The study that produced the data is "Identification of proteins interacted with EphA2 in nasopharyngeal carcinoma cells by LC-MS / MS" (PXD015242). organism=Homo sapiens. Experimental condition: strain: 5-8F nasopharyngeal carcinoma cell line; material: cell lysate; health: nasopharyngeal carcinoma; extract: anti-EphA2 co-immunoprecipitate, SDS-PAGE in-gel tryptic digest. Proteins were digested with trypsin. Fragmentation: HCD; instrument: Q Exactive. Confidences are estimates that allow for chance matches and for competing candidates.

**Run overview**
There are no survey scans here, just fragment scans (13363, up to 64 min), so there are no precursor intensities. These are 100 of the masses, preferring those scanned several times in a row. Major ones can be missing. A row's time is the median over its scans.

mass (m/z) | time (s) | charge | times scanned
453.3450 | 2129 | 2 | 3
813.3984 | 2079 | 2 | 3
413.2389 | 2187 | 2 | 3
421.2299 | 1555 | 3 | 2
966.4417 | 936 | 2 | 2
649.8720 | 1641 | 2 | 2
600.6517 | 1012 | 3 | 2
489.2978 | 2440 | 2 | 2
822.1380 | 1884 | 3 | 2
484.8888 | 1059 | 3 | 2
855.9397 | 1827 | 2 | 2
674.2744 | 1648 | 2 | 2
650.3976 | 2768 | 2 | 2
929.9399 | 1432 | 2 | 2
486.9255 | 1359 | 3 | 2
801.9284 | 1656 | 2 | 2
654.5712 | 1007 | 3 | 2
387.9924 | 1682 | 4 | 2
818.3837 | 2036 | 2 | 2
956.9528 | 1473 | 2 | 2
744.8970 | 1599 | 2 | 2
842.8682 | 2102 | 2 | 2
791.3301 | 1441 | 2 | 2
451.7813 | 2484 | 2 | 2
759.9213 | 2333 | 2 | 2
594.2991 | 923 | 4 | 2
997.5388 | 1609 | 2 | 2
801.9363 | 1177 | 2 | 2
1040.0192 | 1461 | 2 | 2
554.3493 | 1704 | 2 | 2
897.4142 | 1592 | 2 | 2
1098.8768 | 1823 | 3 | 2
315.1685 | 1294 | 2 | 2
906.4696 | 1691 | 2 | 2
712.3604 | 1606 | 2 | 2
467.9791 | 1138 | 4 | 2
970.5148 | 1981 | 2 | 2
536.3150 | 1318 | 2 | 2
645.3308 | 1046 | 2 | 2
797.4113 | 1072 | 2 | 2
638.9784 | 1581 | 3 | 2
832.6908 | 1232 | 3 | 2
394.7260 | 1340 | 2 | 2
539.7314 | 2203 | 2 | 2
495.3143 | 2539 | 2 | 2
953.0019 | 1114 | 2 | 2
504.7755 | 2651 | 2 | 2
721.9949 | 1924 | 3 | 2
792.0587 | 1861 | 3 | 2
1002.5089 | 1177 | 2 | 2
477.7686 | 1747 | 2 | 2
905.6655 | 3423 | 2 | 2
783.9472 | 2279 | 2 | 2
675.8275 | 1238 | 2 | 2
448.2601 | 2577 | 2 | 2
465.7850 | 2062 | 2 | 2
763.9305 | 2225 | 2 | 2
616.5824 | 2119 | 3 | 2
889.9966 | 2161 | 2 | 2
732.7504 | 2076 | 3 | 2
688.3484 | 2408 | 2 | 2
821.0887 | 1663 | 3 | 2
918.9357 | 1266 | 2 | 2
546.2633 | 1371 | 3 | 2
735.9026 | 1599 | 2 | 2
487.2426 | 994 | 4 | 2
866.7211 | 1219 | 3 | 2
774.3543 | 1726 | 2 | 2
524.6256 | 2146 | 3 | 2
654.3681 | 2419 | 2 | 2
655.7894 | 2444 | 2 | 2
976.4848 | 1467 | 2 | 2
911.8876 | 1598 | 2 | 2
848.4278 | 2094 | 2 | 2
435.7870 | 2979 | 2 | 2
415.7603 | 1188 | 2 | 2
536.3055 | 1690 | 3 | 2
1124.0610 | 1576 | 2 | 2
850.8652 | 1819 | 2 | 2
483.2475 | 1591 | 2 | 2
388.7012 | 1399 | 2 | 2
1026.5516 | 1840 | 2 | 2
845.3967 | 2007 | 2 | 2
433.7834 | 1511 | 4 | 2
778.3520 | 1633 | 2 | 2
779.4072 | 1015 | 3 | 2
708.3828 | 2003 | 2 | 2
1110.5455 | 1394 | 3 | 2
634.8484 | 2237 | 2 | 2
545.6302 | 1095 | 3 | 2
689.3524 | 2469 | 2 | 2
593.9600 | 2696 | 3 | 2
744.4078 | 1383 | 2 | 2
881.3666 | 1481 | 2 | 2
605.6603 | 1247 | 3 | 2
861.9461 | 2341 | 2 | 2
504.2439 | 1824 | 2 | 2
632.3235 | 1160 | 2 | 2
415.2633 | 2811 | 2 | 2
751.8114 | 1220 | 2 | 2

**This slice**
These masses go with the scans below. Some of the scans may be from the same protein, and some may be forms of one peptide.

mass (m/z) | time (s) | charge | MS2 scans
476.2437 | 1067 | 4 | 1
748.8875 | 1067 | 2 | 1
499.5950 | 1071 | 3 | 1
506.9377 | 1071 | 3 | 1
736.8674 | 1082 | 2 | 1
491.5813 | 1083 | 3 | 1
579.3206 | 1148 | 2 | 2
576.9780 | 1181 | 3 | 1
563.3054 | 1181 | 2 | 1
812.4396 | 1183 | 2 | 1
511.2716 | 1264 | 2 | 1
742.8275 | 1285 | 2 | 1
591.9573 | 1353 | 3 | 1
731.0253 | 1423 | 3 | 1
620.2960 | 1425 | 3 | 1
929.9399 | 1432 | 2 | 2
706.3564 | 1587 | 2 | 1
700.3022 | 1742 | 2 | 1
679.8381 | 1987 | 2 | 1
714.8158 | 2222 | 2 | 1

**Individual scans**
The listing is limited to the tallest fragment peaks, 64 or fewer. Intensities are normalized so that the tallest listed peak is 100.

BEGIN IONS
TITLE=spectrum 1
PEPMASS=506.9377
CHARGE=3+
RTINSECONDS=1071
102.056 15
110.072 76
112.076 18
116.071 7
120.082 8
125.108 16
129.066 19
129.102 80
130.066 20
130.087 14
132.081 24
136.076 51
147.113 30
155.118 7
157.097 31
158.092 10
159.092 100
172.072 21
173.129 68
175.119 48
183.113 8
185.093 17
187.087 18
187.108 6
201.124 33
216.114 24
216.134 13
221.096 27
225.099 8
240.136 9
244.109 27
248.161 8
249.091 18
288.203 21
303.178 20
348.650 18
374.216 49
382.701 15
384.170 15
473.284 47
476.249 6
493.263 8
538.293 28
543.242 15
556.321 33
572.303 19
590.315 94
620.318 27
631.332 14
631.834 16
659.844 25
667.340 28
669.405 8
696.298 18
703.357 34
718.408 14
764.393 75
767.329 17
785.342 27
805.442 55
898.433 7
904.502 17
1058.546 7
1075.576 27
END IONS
Labelled peaks: immonium W 159.092 | y6 590.315 | y1-H2O 129.102 | a2 173.129 | y8 805.442 | y14++ 703.357 | b2 201.124 | y1 147.113 | y11++ 538.293 | y11 1075.576 | y13++ 659.844 | y6-H2O 572.303 | y9 904.502 | y12++ 13C 631.834 | y1-NH3 130.087 | y12++ 631.332 | y7 718.408 | b3-H2O 240.136 | y2 248.161 | b2-H2O 183.113 | y5 493.263 | y2-NH3++ 116.071 | y11-NH3 1058.546
Candidate sequences:
  LSGWGNVSKPSGTTK	0.99
Protein: GRB10-interacting GYF protein 2 (GIGYF2, Q6Y7W6)

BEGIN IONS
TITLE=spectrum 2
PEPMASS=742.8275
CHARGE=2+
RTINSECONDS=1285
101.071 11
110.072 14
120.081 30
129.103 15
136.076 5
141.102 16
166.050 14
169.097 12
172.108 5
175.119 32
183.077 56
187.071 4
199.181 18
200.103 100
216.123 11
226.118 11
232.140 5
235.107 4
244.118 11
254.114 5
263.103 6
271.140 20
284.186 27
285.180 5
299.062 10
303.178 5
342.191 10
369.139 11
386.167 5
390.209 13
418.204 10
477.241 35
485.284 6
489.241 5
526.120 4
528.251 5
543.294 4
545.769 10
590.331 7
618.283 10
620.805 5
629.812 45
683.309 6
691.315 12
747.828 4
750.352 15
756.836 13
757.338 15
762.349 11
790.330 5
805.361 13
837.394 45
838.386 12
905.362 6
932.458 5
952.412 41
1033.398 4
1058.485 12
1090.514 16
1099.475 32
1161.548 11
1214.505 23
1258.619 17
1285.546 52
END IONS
Labelled peaks: b2 200.103 | b2-NH3 183.077 | y11 1285.546 | y7 837.394 | y8 952.412 | y4 477.241 | y9 1099.475 | y1 175.119 | immonium F 120.081 | y10 1214.505 | b3 271.140 | y6 750.352 | y3 390.209 | immonium Q 101.071 | b4-NH3 369.139 | y5 590.331 | int. DF 263.103 | b3-NH3 254.114 | a2 172.108 | b4 386.167 | y2 303.178 | int. DF-CO 235.107 | int. AD 187.071
Candidate sequences:
  AQADFDSC(cam)ISSQR	0.99
Protein: Protein PRRC2B (PRRC2B, Q5JSZ5)

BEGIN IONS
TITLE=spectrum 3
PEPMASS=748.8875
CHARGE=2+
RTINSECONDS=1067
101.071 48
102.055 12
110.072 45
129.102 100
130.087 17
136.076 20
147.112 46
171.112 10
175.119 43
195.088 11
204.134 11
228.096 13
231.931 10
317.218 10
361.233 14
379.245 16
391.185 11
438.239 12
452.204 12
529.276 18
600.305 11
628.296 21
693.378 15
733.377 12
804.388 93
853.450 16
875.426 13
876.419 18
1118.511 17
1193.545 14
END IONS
Labelled peaks: y1-H2O 129.102 | y7 804.388 | immonium Q 101.071 | y1 147.112 | immonium H 110.072 | y11++ 628.296 | immonium Y 136.076 | y1-NH3 130.087 | y10 1118.511 | b3 379.245 | b6 693.378 | b3-H2O 361.233 | y8 875.426 | int. HGWA 452.204 | y3 438.239 | int. HG 195.088
Candidate sequences:
  KLHGWAPGPDYQK	0.99
Protein: Protein PRRC2B (PRRC2B, Q5JSZ5)

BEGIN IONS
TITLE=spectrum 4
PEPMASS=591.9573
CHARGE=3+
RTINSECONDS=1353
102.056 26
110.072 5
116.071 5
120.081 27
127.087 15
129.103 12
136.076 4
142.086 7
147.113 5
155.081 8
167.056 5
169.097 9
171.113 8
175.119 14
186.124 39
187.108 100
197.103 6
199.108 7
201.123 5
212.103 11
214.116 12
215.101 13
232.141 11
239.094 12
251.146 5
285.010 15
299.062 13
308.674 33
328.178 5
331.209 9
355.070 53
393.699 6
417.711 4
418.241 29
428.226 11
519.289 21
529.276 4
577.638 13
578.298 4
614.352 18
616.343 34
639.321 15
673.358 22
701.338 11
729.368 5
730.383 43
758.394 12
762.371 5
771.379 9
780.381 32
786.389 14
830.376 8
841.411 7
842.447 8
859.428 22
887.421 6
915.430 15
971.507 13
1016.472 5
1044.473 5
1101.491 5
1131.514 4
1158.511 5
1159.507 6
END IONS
Labelled peaks: a2 187.108 | y8 730.383 | y6 616.343 | y6++ 308.674 | y15++ 780.381 | y4 418.241 | immonium F 120.081 | immonium E 102.056 | y7 673.358 | y9 859.428 | y5 519.289 | int. GP-CO 127.087 | b8 915.430 | b6 639.321 | b7 786.389 | y1 175.119 | b2 215.101 | a7 758.394 | y2 232.141 | int. PN 212.103 | b4 428.226 | y3 331.209 | y15-H2O++ 771.379 | int. PT-CO 171.113 | int. GP 155.081 | int. PT 199.108 | y9-H2O 841.411 | b11 13C 1159.507 | b7++ 393.699 | y5-H2O++ 251.146 | b11 1158.511 | b10 1101.491 | y7-H2O++ 328.178 | b9 1044.473
Candidate sequences:
  DVGRPNFEEGGPTSVGR	0.99
Protein: GRB10-interacting GYF protein 2 (GIGYF2, Q6Y7W6)

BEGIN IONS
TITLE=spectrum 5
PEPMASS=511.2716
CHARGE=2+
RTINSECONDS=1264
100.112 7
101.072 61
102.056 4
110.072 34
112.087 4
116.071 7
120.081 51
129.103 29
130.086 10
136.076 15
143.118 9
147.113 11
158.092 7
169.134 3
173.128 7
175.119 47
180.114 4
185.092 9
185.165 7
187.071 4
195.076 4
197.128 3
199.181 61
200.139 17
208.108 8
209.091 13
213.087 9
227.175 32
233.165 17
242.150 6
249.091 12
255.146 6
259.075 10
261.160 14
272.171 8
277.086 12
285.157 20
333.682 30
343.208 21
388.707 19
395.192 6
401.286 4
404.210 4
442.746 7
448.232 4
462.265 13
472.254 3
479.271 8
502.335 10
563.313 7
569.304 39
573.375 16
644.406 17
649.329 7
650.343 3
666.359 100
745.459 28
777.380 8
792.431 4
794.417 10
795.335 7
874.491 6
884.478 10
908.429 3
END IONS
Labelled peaks: y1 175.119 | y7 745.459 | y6 644.406 | y5 573.375 | b2 277.086 | a2 249.091 | y4 502.335 | b2-H2O 259.075 | b2-CH4SO 213.087 | precursor-CH4SO++ 479.271 | y1-NH3 158.092 | y8 874.491 | y3 401.286 | immonium R-NH3 112.087 | immonium E 102.056
Candidate sequences:
  M(ox)ETAATLLR	0.99
Protein: Superkiller complex protein 2 (SKIC2, Q15477)

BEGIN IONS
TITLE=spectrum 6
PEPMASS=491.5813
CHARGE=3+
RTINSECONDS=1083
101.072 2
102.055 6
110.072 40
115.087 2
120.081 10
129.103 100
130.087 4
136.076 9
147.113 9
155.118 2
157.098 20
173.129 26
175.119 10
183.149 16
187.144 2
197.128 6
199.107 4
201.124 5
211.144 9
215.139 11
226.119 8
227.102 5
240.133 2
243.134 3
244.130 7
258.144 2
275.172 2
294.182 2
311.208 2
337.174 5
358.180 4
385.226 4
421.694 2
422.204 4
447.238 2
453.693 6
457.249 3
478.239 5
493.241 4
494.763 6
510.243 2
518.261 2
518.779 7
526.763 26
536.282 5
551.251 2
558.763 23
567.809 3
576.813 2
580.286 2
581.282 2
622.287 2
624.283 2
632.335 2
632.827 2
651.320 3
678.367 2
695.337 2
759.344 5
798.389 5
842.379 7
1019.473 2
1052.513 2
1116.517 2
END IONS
Labelled peaks: a2 129.103 | immonium H 110.072 | y9-CH4SO++ 526.763 | int. SI-CO 173.129 | y9++ 558.763 | b2 157.098 | int. IP-CO 183.149 | int. IP 211.144 | y1 147.113 | b3-H2O 226.119 | b3 244.130 | y7-CH4SO 842.379 | immonium E 102.055 | y7++ 453.693 | y6 759.344 | int. SI 201.124 | y8-CH4SO++ 478.239 | int. PLM(ox) 358.180 | y1-NH3 130.087 | y4 493.241 | y3 422.204 | y5 622.287 | y8++ 510.243 | y9-CH4SO 1052.513 | y2-NH3 258.144 | int. PLM(ox)HE 624.283 | y7-CH4SO++ 421.694 | y2 275.172 | immonium Q 101.072 | y9 1116.517 | y8 1019.473
Candidate sequences:
  GVSIPLM(ox)HEAM(ox)QK	0.99
Protein: GRB10-interacting GYF protein 2 (GIGYF2, Q6Y7W6)

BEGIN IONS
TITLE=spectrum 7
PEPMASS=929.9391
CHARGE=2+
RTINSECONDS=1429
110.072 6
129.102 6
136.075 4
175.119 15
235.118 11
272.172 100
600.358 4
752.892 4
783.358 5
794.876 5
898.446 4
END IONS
Labelled peaks: y2 272.172 | y1 175.119 | int. PH 235.118 | immonium H 110.072 | b6 783.358 | immonium Y 136.075
Candidate sequences:
  TFYPHHPQM(ox)LGFDPR	0.60
Protein: Protein PRRC2B (PRRC2B, Q5JSZ5), if the peptide is right

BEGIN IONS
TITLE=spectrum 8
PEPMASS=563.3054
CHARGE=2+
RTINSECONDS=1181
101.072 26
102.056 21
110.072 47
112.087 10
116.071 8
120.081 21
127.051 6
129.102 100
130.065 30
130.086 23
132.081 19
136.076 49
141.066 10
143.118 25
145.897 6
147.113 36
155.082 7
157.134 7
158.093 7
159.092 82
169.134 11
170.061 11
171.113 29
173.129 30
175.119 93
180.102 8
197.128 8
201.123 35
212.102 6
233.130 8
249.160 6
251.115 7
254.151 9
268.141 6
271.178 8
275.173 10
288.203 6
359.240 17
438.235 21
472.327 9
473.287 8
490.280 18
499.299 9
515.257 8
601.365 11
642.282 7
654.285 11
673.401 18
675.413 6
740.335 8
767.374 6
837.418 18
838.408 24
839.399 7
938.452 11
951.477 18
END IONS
Labelled peaks: y1 175.119 | immonium Q 101.072 | b7 838.408 | immonium E 102.056 | y3 359.240 | b5 654.285 | y5 601.365 | immonium R-NH3 112.087 | y4 472.327 | y2-NH3 271.178 | b2-NH3 251.115 | y1-NH3 158.093 | b6 767.374 | b2 268.141 | y2 288.203
Candidate sequences:
  (pyro)-QREQEIALR	0.99
Protein: GRB10-interacting GYF protein 2 (GIGYF2, Q6Y7W6)

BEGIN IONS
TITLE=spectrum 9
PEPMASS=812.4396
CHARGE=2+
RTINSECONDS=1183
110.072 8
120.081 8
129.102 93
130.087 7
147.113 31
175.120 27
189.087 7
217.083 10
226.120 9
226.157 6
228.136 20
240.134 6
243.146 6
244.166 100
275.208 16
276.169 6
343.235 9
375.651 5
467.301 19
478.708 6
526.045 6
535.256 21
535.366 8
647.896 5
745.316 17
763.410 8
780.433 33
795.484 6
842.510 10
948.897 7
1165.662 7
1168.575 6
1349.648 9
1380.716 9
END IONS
Labelled peaks: y2 244.166 | y1-H2O 129.102 | y1 147.113 | b10++ 535.256 | int. NI 228.136 | b7 745.316 | b2 217.083 | b13 1380.716 | y3 343.235 | y1-NH3 130.087 | a2 189.087 | y11 1165.662 | int. NK 243.146 | b11 1168.575 | y2-H2O 226.157 | b9++ 478.708
Candidate sequences:
  SENKGNDPNIVIVPK	0.99
Protein: Protein PRRC2B (PRRC2B, Q5JSZ5)

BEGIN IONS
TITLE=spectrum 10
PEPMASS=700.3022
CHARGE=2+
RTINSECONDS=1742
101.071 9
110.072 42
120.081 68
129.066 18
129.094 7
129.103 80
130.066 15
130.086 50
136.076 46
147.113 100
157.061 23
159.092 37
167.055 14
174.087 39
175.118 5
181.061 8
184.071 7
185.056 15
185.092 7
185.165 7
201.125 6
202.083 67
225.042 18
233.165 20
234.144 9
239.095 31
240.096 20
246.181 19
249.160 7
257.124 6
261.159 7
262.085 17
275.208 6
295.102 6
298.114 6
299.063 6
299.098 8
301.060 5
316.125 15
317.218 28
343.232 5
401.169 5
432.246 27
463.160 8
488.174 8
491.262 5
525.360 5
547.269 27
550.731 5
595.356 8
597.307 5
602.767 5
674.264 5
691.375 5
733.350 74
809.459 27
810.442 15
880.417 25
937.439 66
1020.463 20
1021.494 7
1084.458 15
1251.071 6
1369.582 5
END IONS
Labelled peaks: y1 147.113 | y1-H2O 129.103 | y6 733.350 | immonium F 120.081 | b2 202.083 | y8 937.439 | y1-NH3 130.086 | a2 174.087 | immonium W 159.092 | y3 317.218 | y4 432.246 | y5 547.269 | y7 880.417 | y2 246.181 | int. NM(ox) 262.085 | b2-NH3 185.056 | b3 316.125 | b4 463.160 | int. WDDA 488.174 | b3-NH3 299.098 | b2-H2O 184.071 | b3-H2O 298.114 | int. DDAV 401.169
Candidate sequences:
  NSNM(ox)GFWDDAVK	0.99
Protein: GRB10-interacting GYF protein 2 (GIGYF2, Q6Y7W6)

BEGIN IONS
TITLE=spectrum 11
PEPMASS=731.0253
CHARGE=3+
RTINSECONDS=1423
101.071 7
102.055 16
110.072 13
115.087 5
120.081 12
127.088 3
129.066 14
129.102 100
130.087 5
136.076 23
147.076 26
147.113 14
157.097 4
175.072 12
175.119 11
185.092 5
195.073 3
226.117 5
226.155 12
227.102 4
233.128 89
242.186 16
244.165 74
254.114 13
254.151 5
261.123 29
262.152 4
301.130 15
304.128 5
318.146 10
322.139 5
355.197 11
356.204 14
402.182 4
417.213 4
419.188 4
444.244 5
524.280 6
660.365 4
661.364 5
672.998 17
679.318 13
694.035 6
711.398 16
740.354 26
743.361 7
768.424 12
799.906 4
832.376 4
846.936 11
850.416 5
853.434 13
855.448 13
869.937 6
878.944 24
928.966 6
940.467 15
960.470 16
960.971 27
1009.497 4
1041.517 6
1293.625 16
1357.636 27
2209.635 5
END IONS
Labelled peaks: y1-H2O 129.102 | y2 244.165 | y18++ 13C 960.971 | y13 1357.636 | a2 147.076 | y17++ 878.944 | immonium Y 136.076 | y19+++ 672.998 | y13-CH4SO 1293.625 | y18++ 960.470 | y7 711.398 | immonium E 102.055 | y1 147.113 | y7++ 356.204 | y9 855.448 | y13++ 679.318 | b3-H2O 254.114 | b2 175.072 | y2-H2O 226.155 | y8 768.424 | y17-CH4SO++ 846.936 | y3-H2O 355.197 | int. PYG 318.146 | y14++ 743.361 | y17-H2O++ 869.937 | y4 444.244 | y1-NH3 130.087 | int. YGT-H2O 304.128 | y16++ 850.416 | int. YGT 322.139 | int. PYGT 419.188 | int. PYGTLK 660.365 | y15++ 799.906
Candidate sequences:
  SSPYGTLKPEEM(ox)SGPGLAEPK	0.99
Protein: Protein PRRC2B (PRRC2B, Q5JSZ5)

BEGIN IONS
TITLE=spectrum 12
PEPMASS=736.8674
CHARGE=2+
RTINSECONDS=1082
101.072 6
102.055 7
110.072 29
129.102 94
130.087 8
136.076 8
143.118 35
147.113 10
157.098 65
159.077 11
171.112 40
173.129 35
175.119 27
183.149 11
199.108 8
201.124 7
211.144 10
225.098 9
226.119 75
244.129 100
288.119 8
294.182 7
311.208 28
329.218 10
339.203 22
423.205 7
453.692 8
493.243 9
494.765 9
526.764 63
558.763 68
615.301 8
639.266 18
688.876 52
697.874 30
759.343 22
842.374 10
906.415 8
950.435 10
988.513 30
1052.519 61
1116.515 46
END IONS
The same neutral mass as scan 6, in a different charge state and at about the same time. The peaks in common include scan 6's b2, b3, y1, y4, y6, y7++, y9 and y9++.
Labelled peaks: b3 244.129 | a2 129.102 | b3-H2O 226.119 | y9++ 558.763 | b2 157.098 | y9-CH4SO++ 526.764 | y9-CH4SO 1052.519 | y9 1116.515 | int. SI-CO 173.129 | immonium H 110.072 | b4-H2O 339.203 | y6 759.343 | int. IP-CO 183.149 | y1 147.113 | int. IP 211.144 | y4 493.243 | y1-NH3 130.087 | y7++ 453.692 | y10++ 615.301 | int. SI 201.124 | immonium E 102.055 | immonium Q 101.072
Candidate sequences:
  GVSIPLM(ox)HEAM(ox)QK	0.99
Protein: GRB10-interacting GYF protein 2 (GIGYF2, Q6Y7W6)

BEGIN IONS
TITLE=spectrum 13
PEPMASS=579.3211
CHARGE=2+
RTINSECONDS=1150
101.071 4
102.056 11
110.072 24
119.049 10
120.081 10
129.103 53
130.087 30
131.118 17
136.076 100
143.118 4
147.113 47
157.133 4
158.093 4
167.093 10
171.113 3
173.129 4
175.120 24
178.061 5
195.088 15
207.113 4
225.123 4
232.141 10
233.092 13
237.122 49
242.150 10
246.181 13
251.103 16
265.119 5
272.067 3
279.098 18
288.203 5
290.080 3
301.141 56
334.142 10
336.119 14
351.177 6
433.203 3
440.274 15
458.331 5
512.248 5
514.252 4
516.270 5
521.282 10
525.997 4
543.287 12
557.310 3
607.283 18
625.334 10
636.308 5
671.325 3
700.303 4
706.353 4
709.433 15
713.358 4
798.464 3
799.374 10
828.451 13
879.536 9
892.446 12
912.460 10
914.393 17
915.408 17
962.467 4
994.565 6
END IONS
Labelled peaks: immonium Y 136.076 | y1-H2O 129.103 | y1 147.113 | y1-NH3 130.087 | immonium H 110.072 | b2 279.098 | a2 251.103 | y8++ 440.274 | y6 709.433 | b3 336.119 | y2 246.181 | b7 799.374 | b8 912.460 | y8 879.536 | y9 994.565 | int. NHV 351.177 | y4 458.331 | b6 700.303
Candidate sequences:
  YDGINHVIVK	0.99
Protein: Chimeric ERCC6-PGBD3 protein (ERCC6, P0DP91) (or a close relative)

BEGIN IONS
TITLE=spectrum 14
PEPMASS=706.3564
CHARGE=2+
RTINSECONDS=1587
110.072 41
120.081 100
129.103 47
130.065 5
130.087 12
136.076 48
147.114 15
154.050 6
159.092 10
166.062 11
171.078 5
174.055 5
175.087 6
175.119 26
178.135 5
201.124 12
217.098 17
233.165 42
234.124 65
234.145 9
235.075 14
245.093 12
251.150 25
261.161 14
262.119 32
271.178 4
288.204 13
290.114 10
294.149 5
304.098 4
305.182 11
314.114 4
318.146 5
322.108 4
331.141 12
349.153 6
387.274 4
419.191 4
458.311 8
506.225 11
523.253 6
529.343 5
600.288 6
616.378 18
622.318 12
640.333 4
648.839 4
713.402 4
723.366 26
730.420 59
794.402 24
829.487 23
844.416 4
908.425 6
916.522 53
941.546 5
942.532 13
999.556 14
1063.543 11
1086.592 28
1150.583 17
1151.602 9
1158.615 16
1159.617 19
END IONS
Labelled peaks: immonium F 120.081 | a2 234.124 | y7 730.420 | y9 916.522 | b2 262.119 | y11-CH4SO 1086.592 | y1 175.119 | y8 829.487 | y6 616.378 | y11 1150.583 | y10-CH4SO 999.556 | int. SM(ox) 235.075 | y2 288.204 | b2-NH3 245.093 | b3-H2O 331.141 | y10 1063.543 | y4 458.311 | b3 349.153 | y5 529.343 | int. SM(ox)S-H2O 304.098 | y3 387.274 | y2-NH3 271.178 | y7-NH3 713.402 | int. SM(ox)S 322.108 | y12-H2O++ 640.333
Candidate sequences:
  NFSM(ox)SVNSAAVLR	0.99
Protein: GRB10-interacting GYF protein 2 (GIGYF2, Q6Y7W6)

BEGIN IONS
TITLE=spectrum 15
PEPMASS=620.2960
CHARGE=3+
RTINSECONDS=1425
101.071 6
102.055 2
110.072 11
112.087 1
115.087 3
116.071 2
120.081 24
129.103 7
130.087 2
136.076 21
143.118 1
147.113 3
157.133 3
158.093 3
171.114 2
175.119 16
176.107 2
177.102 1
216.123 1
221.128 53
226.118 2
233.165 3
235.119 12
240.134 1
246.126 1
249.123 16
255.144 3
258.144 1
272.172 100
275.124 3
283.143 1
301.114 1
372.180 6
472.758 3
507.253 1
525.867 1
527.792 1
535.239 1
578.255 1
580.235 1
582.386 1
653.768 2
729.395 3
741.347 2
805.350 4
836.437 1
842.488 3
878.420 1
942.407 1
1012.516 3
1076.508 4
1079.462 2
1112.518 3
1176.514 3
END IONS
Labelled peaks: y2 272.172 | a2 221.128 | immonium F 120.081 | immonium Y 136.076 | b2 249.123 | y1 175.119 | int. PH 235.119 | immonium H 110.072 | int. PHH 372.180 | immonium Q 101.071 | y1-NH3 158.093 | y2-NH3 255.144 | int. HH 275.124 | y9-CH4SO 1012.516 | int. LG 171.114 | int. PQ 226.118 | int. LG-CO 143.118 | int. YPHH 535.239 | immonium R-NH3 112.087 | b9++ 578.255
Candidate sequences:
  TFYPHHPQM(ox)LGFDPR	0.90
Protein: Protein PRRC2B (PRRC2B, Q5JSZ5)

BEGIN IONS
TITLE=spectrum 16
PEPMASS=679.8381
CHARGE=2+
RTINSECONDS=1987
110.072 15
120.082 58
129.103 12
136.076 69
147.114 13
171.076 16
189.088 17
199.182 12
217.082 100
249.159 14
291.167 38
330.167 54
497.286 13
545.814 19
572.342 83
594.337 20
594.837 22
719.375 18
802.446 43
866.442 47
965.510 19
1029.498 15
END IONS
Labelled peaks: b2 217.082 | y6 572.342 | immonium Y 136.076 | immonium F 120.082 | b3 330.167 | y8 866.442 | y8-CH4SO 802.446 | y3 291.167 | y9-CH4SO 965.510 | y7 719.375 | a2 189.088 | y9 1029.498 | y1 147.114 | y1-H2O 129.103
Candidate sequences:
  TDLYFM(ox)PLAGSK	0.99
Protein: Arginine-glutamic acid dipeptide repeats protein (RERE, Q9P2R6)

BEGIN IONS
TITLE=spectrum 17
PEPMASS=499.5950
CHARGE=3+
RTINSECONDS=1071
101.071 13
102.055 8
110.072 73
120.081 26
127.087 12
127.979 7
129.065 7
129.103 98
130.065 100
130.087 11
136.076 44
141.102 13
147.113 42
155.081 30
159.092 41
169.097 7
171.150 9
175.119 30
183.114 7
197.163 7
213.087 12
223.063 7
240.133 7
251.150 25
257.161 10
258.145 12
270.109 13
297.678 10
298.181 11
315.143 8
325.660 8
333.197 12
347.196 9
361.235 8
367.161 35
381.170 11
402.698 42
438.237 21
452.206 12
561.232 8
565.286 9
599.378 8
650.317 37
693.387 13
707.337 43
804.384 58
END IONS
The same neutral mass as scan 3, in a different charge state and at about the same time. Shared peaks include scan 3's b6, y1, y3 and y7.
Labelled peaks: y1-H2O 129.103 | immonium H 110.072 | y7 804.384 | immonium Y 136.076 | y6 707.337 | y7++ 402.698 | y1 147.113 | immonium W 159.092 | y5 650.317 | int. PGPD 367.161 | int. PG 155.081 | int. LH 251.150 | y3 438.237 | int. GPD 270.109 | int. AP-CO 141.102 | immonium Q 101.071 | b6 693.387 | y2-NH3 258.145 | int. HGWA 452.206 | int. PD 213.087 | int. PG-CO 127.087 | y1-NH3 130.087 | int. HGW 381.170 | y2-H2O 257.161 | b6++ 347.196 | y5++ 325.660 | int. GWA 315.143 | b3-H2O 361.235 | int. AP 169.097
Candidate sequences:
  KLHGWAPGPDYQK	0.90
Protein: Protein PRRC2B (PRRC2B, Q5JSZ5)

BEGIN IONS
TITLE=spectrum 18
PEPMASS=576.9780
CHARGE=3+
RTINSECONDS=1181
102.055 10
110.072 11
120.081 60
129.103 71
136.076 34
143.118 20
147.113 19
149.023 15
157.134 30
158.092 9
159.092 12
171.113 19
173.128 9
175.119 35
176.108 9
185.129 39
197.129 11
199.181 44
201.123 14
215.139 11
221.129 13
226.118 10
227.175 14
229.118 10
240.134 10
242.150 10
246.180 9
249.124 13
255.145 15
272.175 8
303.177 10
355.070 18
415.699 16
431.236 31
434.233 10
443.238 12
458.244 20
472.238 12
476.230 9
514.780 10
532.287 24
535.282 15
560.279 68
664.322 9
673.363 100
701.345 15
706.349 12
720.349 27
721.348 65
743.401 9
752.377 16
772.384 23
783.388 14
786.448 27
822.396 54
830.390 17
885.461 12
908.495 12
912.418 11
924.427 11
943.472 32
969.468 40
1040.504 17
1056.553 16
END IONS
Labelled peaks: y5 673.363 | y4 560.279 | y1 175.119 | b8 943.472 | y3 431.236 | y6 786.448 | b7 830.390 | b9 1056.553 | b7++ 415.699 | b8++ 472.238 | immonium E 102.055 | b2-H2O 240.134 | y2 303.177 | y1-NH3 158.092
Candidate sequences:
  KEKEEADLLLEQQR	0.99
Protein: Kinesin-like protein KIF1C (KIF1C, O43896) (or a close relative)

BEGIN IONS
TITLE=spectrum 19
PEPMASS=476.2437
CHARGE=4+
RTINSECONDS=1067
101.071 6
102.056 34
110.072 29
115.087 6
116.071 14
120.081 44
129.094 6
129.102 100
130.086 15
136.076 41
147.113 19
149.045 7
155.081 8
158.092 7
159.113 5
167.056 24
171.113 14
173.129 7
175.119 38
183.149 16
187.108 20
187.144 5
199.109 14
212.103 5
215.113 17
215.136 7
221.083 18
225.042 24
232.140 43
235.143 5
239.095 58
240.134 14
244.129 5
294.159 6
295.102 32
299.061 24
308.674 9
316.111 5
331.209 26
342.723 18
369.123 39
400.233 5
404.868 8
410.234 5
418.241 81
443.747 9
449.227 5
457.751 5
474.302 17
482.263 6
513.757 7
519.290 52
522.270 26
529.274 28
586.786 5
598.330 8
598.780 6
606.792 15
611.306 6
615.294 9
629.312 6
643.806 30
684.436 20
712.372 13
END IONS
Compared with scan 4, the neutral mass is about 128.10 Da heavier. The peaks in common include scan 4's y1, y2, y3, y4, y5 and y6++. Moved by the same mass, divided by the ion's charge: that scan's b7++ to 457.751 (b8++ here).
Labelled peaks: y4 418.241 | y5 519.290 | immonium F 120.081 | y2 232.140 | y1 175.119 | immonium E 102.056 | b12++ 643.806 | b9++ 522.270 | y3 331.209 | y2-NH3 215.113 | b11-NH3++ 606.792 | y8-H2O 712.372 | b11++ 615.294 | y6++ 308.674 | y6-H2O 598.330 | y1-NH3 158.092 | b9-NH3++ 513.757 | b10++ 586.786 | int. GGP 212.103 | b8-NH3++ 449.227 | y4-H2O 400.233 | b8++ 457.751 | b2 244.129
Candidate sequences:
  KDVGRPNFEEGGPTSVGR	0.99
Protein: GRB10-interacting GYF protein 2 (GIGYF2, Q6Y7W6)

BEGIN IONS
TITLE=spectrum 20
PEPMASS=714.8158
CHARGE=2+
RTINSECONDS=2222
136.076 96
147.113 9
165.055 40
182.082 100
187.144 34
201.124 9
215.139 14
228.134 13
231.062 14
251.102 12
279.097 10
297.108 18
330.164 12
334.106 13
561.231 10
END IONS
Labelled peaks: y1 182.082 | immonium Y 136.076 | int. TL-CO 187.144 | y2 297.108 | int. TL 215.139 | int. DD 231.062 | int. M(ox)GE 334.106 | b2 228.134 | int. TLD 330.164 | y2-H2O 279.097 | b5 561.231
Candidate sequences:
  LNM(ox)GEIETLDDY	0.90
Protein: GRB10-interacting GYF protein 2 (GIGYF2, Q6Y7W6)

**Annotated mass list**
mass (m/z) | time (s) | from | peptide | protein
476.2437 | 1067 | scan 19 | KDVGRPNFEEGGPTSVGR | GIGYF2
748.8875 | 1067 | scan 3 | KLHGWAPGPDYQK | PRRC2B
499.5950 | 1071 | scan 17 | KLHGWAPGPDYQK | PRRC2B
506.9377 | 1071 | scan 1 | LSGWGNVSKPSGTTK | GIGYF2
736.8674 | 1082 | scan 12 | GVSIPLM(ox)HEAM(ox)QK | GIGYF2
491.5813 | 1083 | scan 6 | GVSIPLM(ox)HEAM(ox)QK | GIGYF2
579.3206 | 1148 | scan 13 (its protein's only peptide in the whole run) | YDGINHVIVK | ERCC6 (or a close relative) (rests on one peptide)
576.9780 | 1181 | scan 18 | KEKEEADLLLEQQR | KIF1C (or a close relative)
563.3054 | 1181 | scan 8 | (pyro)-QREQEIALR | GIGYF2
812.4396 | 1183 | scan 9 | SENKGNDPNIVIVPK | PRRC2B
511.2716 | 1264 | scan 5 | M(ox)ETAATLLR | SKIC2
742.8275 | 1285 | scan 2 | AQADFDSC(cam)ISSQR | PRRC2B
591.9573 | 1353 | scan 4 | DVGRPNFEEGGPTSVGR | GIGYF2
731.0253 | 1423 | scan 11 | SSPYGTLKPEEM(ox)SGPGLAEPK | PRRC2B
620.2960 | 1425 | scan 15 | TFYPHHPQM(ox)LGFDPR | PRRC2B
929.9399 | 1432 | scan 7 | TFYPHHPQM(ox)LGFDPR (uncertain) | PRRC2B, if the peptide is right
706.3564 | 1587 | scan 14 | NFSM(ox)SVNSAAVLR | GIGYF2
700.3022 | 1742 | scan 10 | NSNM(ox)GFWDDAVK | GIGYF2
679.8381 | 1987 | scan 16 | TDLYFM(ox)PLAGSK | RERE
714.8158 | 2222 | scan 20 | LNM(ox)GEIETLDDY | GIGYF2

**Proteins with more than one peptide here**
- Scans 1, 4, 6, 8, 10, 12, 14, 19 and 20: 8 peptides of GRB10-interacting GYF protein 2 (GIGYF2, Q6Y7W6). These scans cover residues 91-103, 175-192, 523-535, 797-805, 986-1000, 1073-1084 and 1288-1299 of its 1299 residues.
- Scans 2, 3, 9, 11, 15 and 17: 5 peptides of Protein PRRC2B (PRRC2B, Q5JSZ5). These scans cover residues 68-82, 457-469, 659-673, 812-824 and 1690-1710 of its 2229 residues. Scan 7 may belong here too.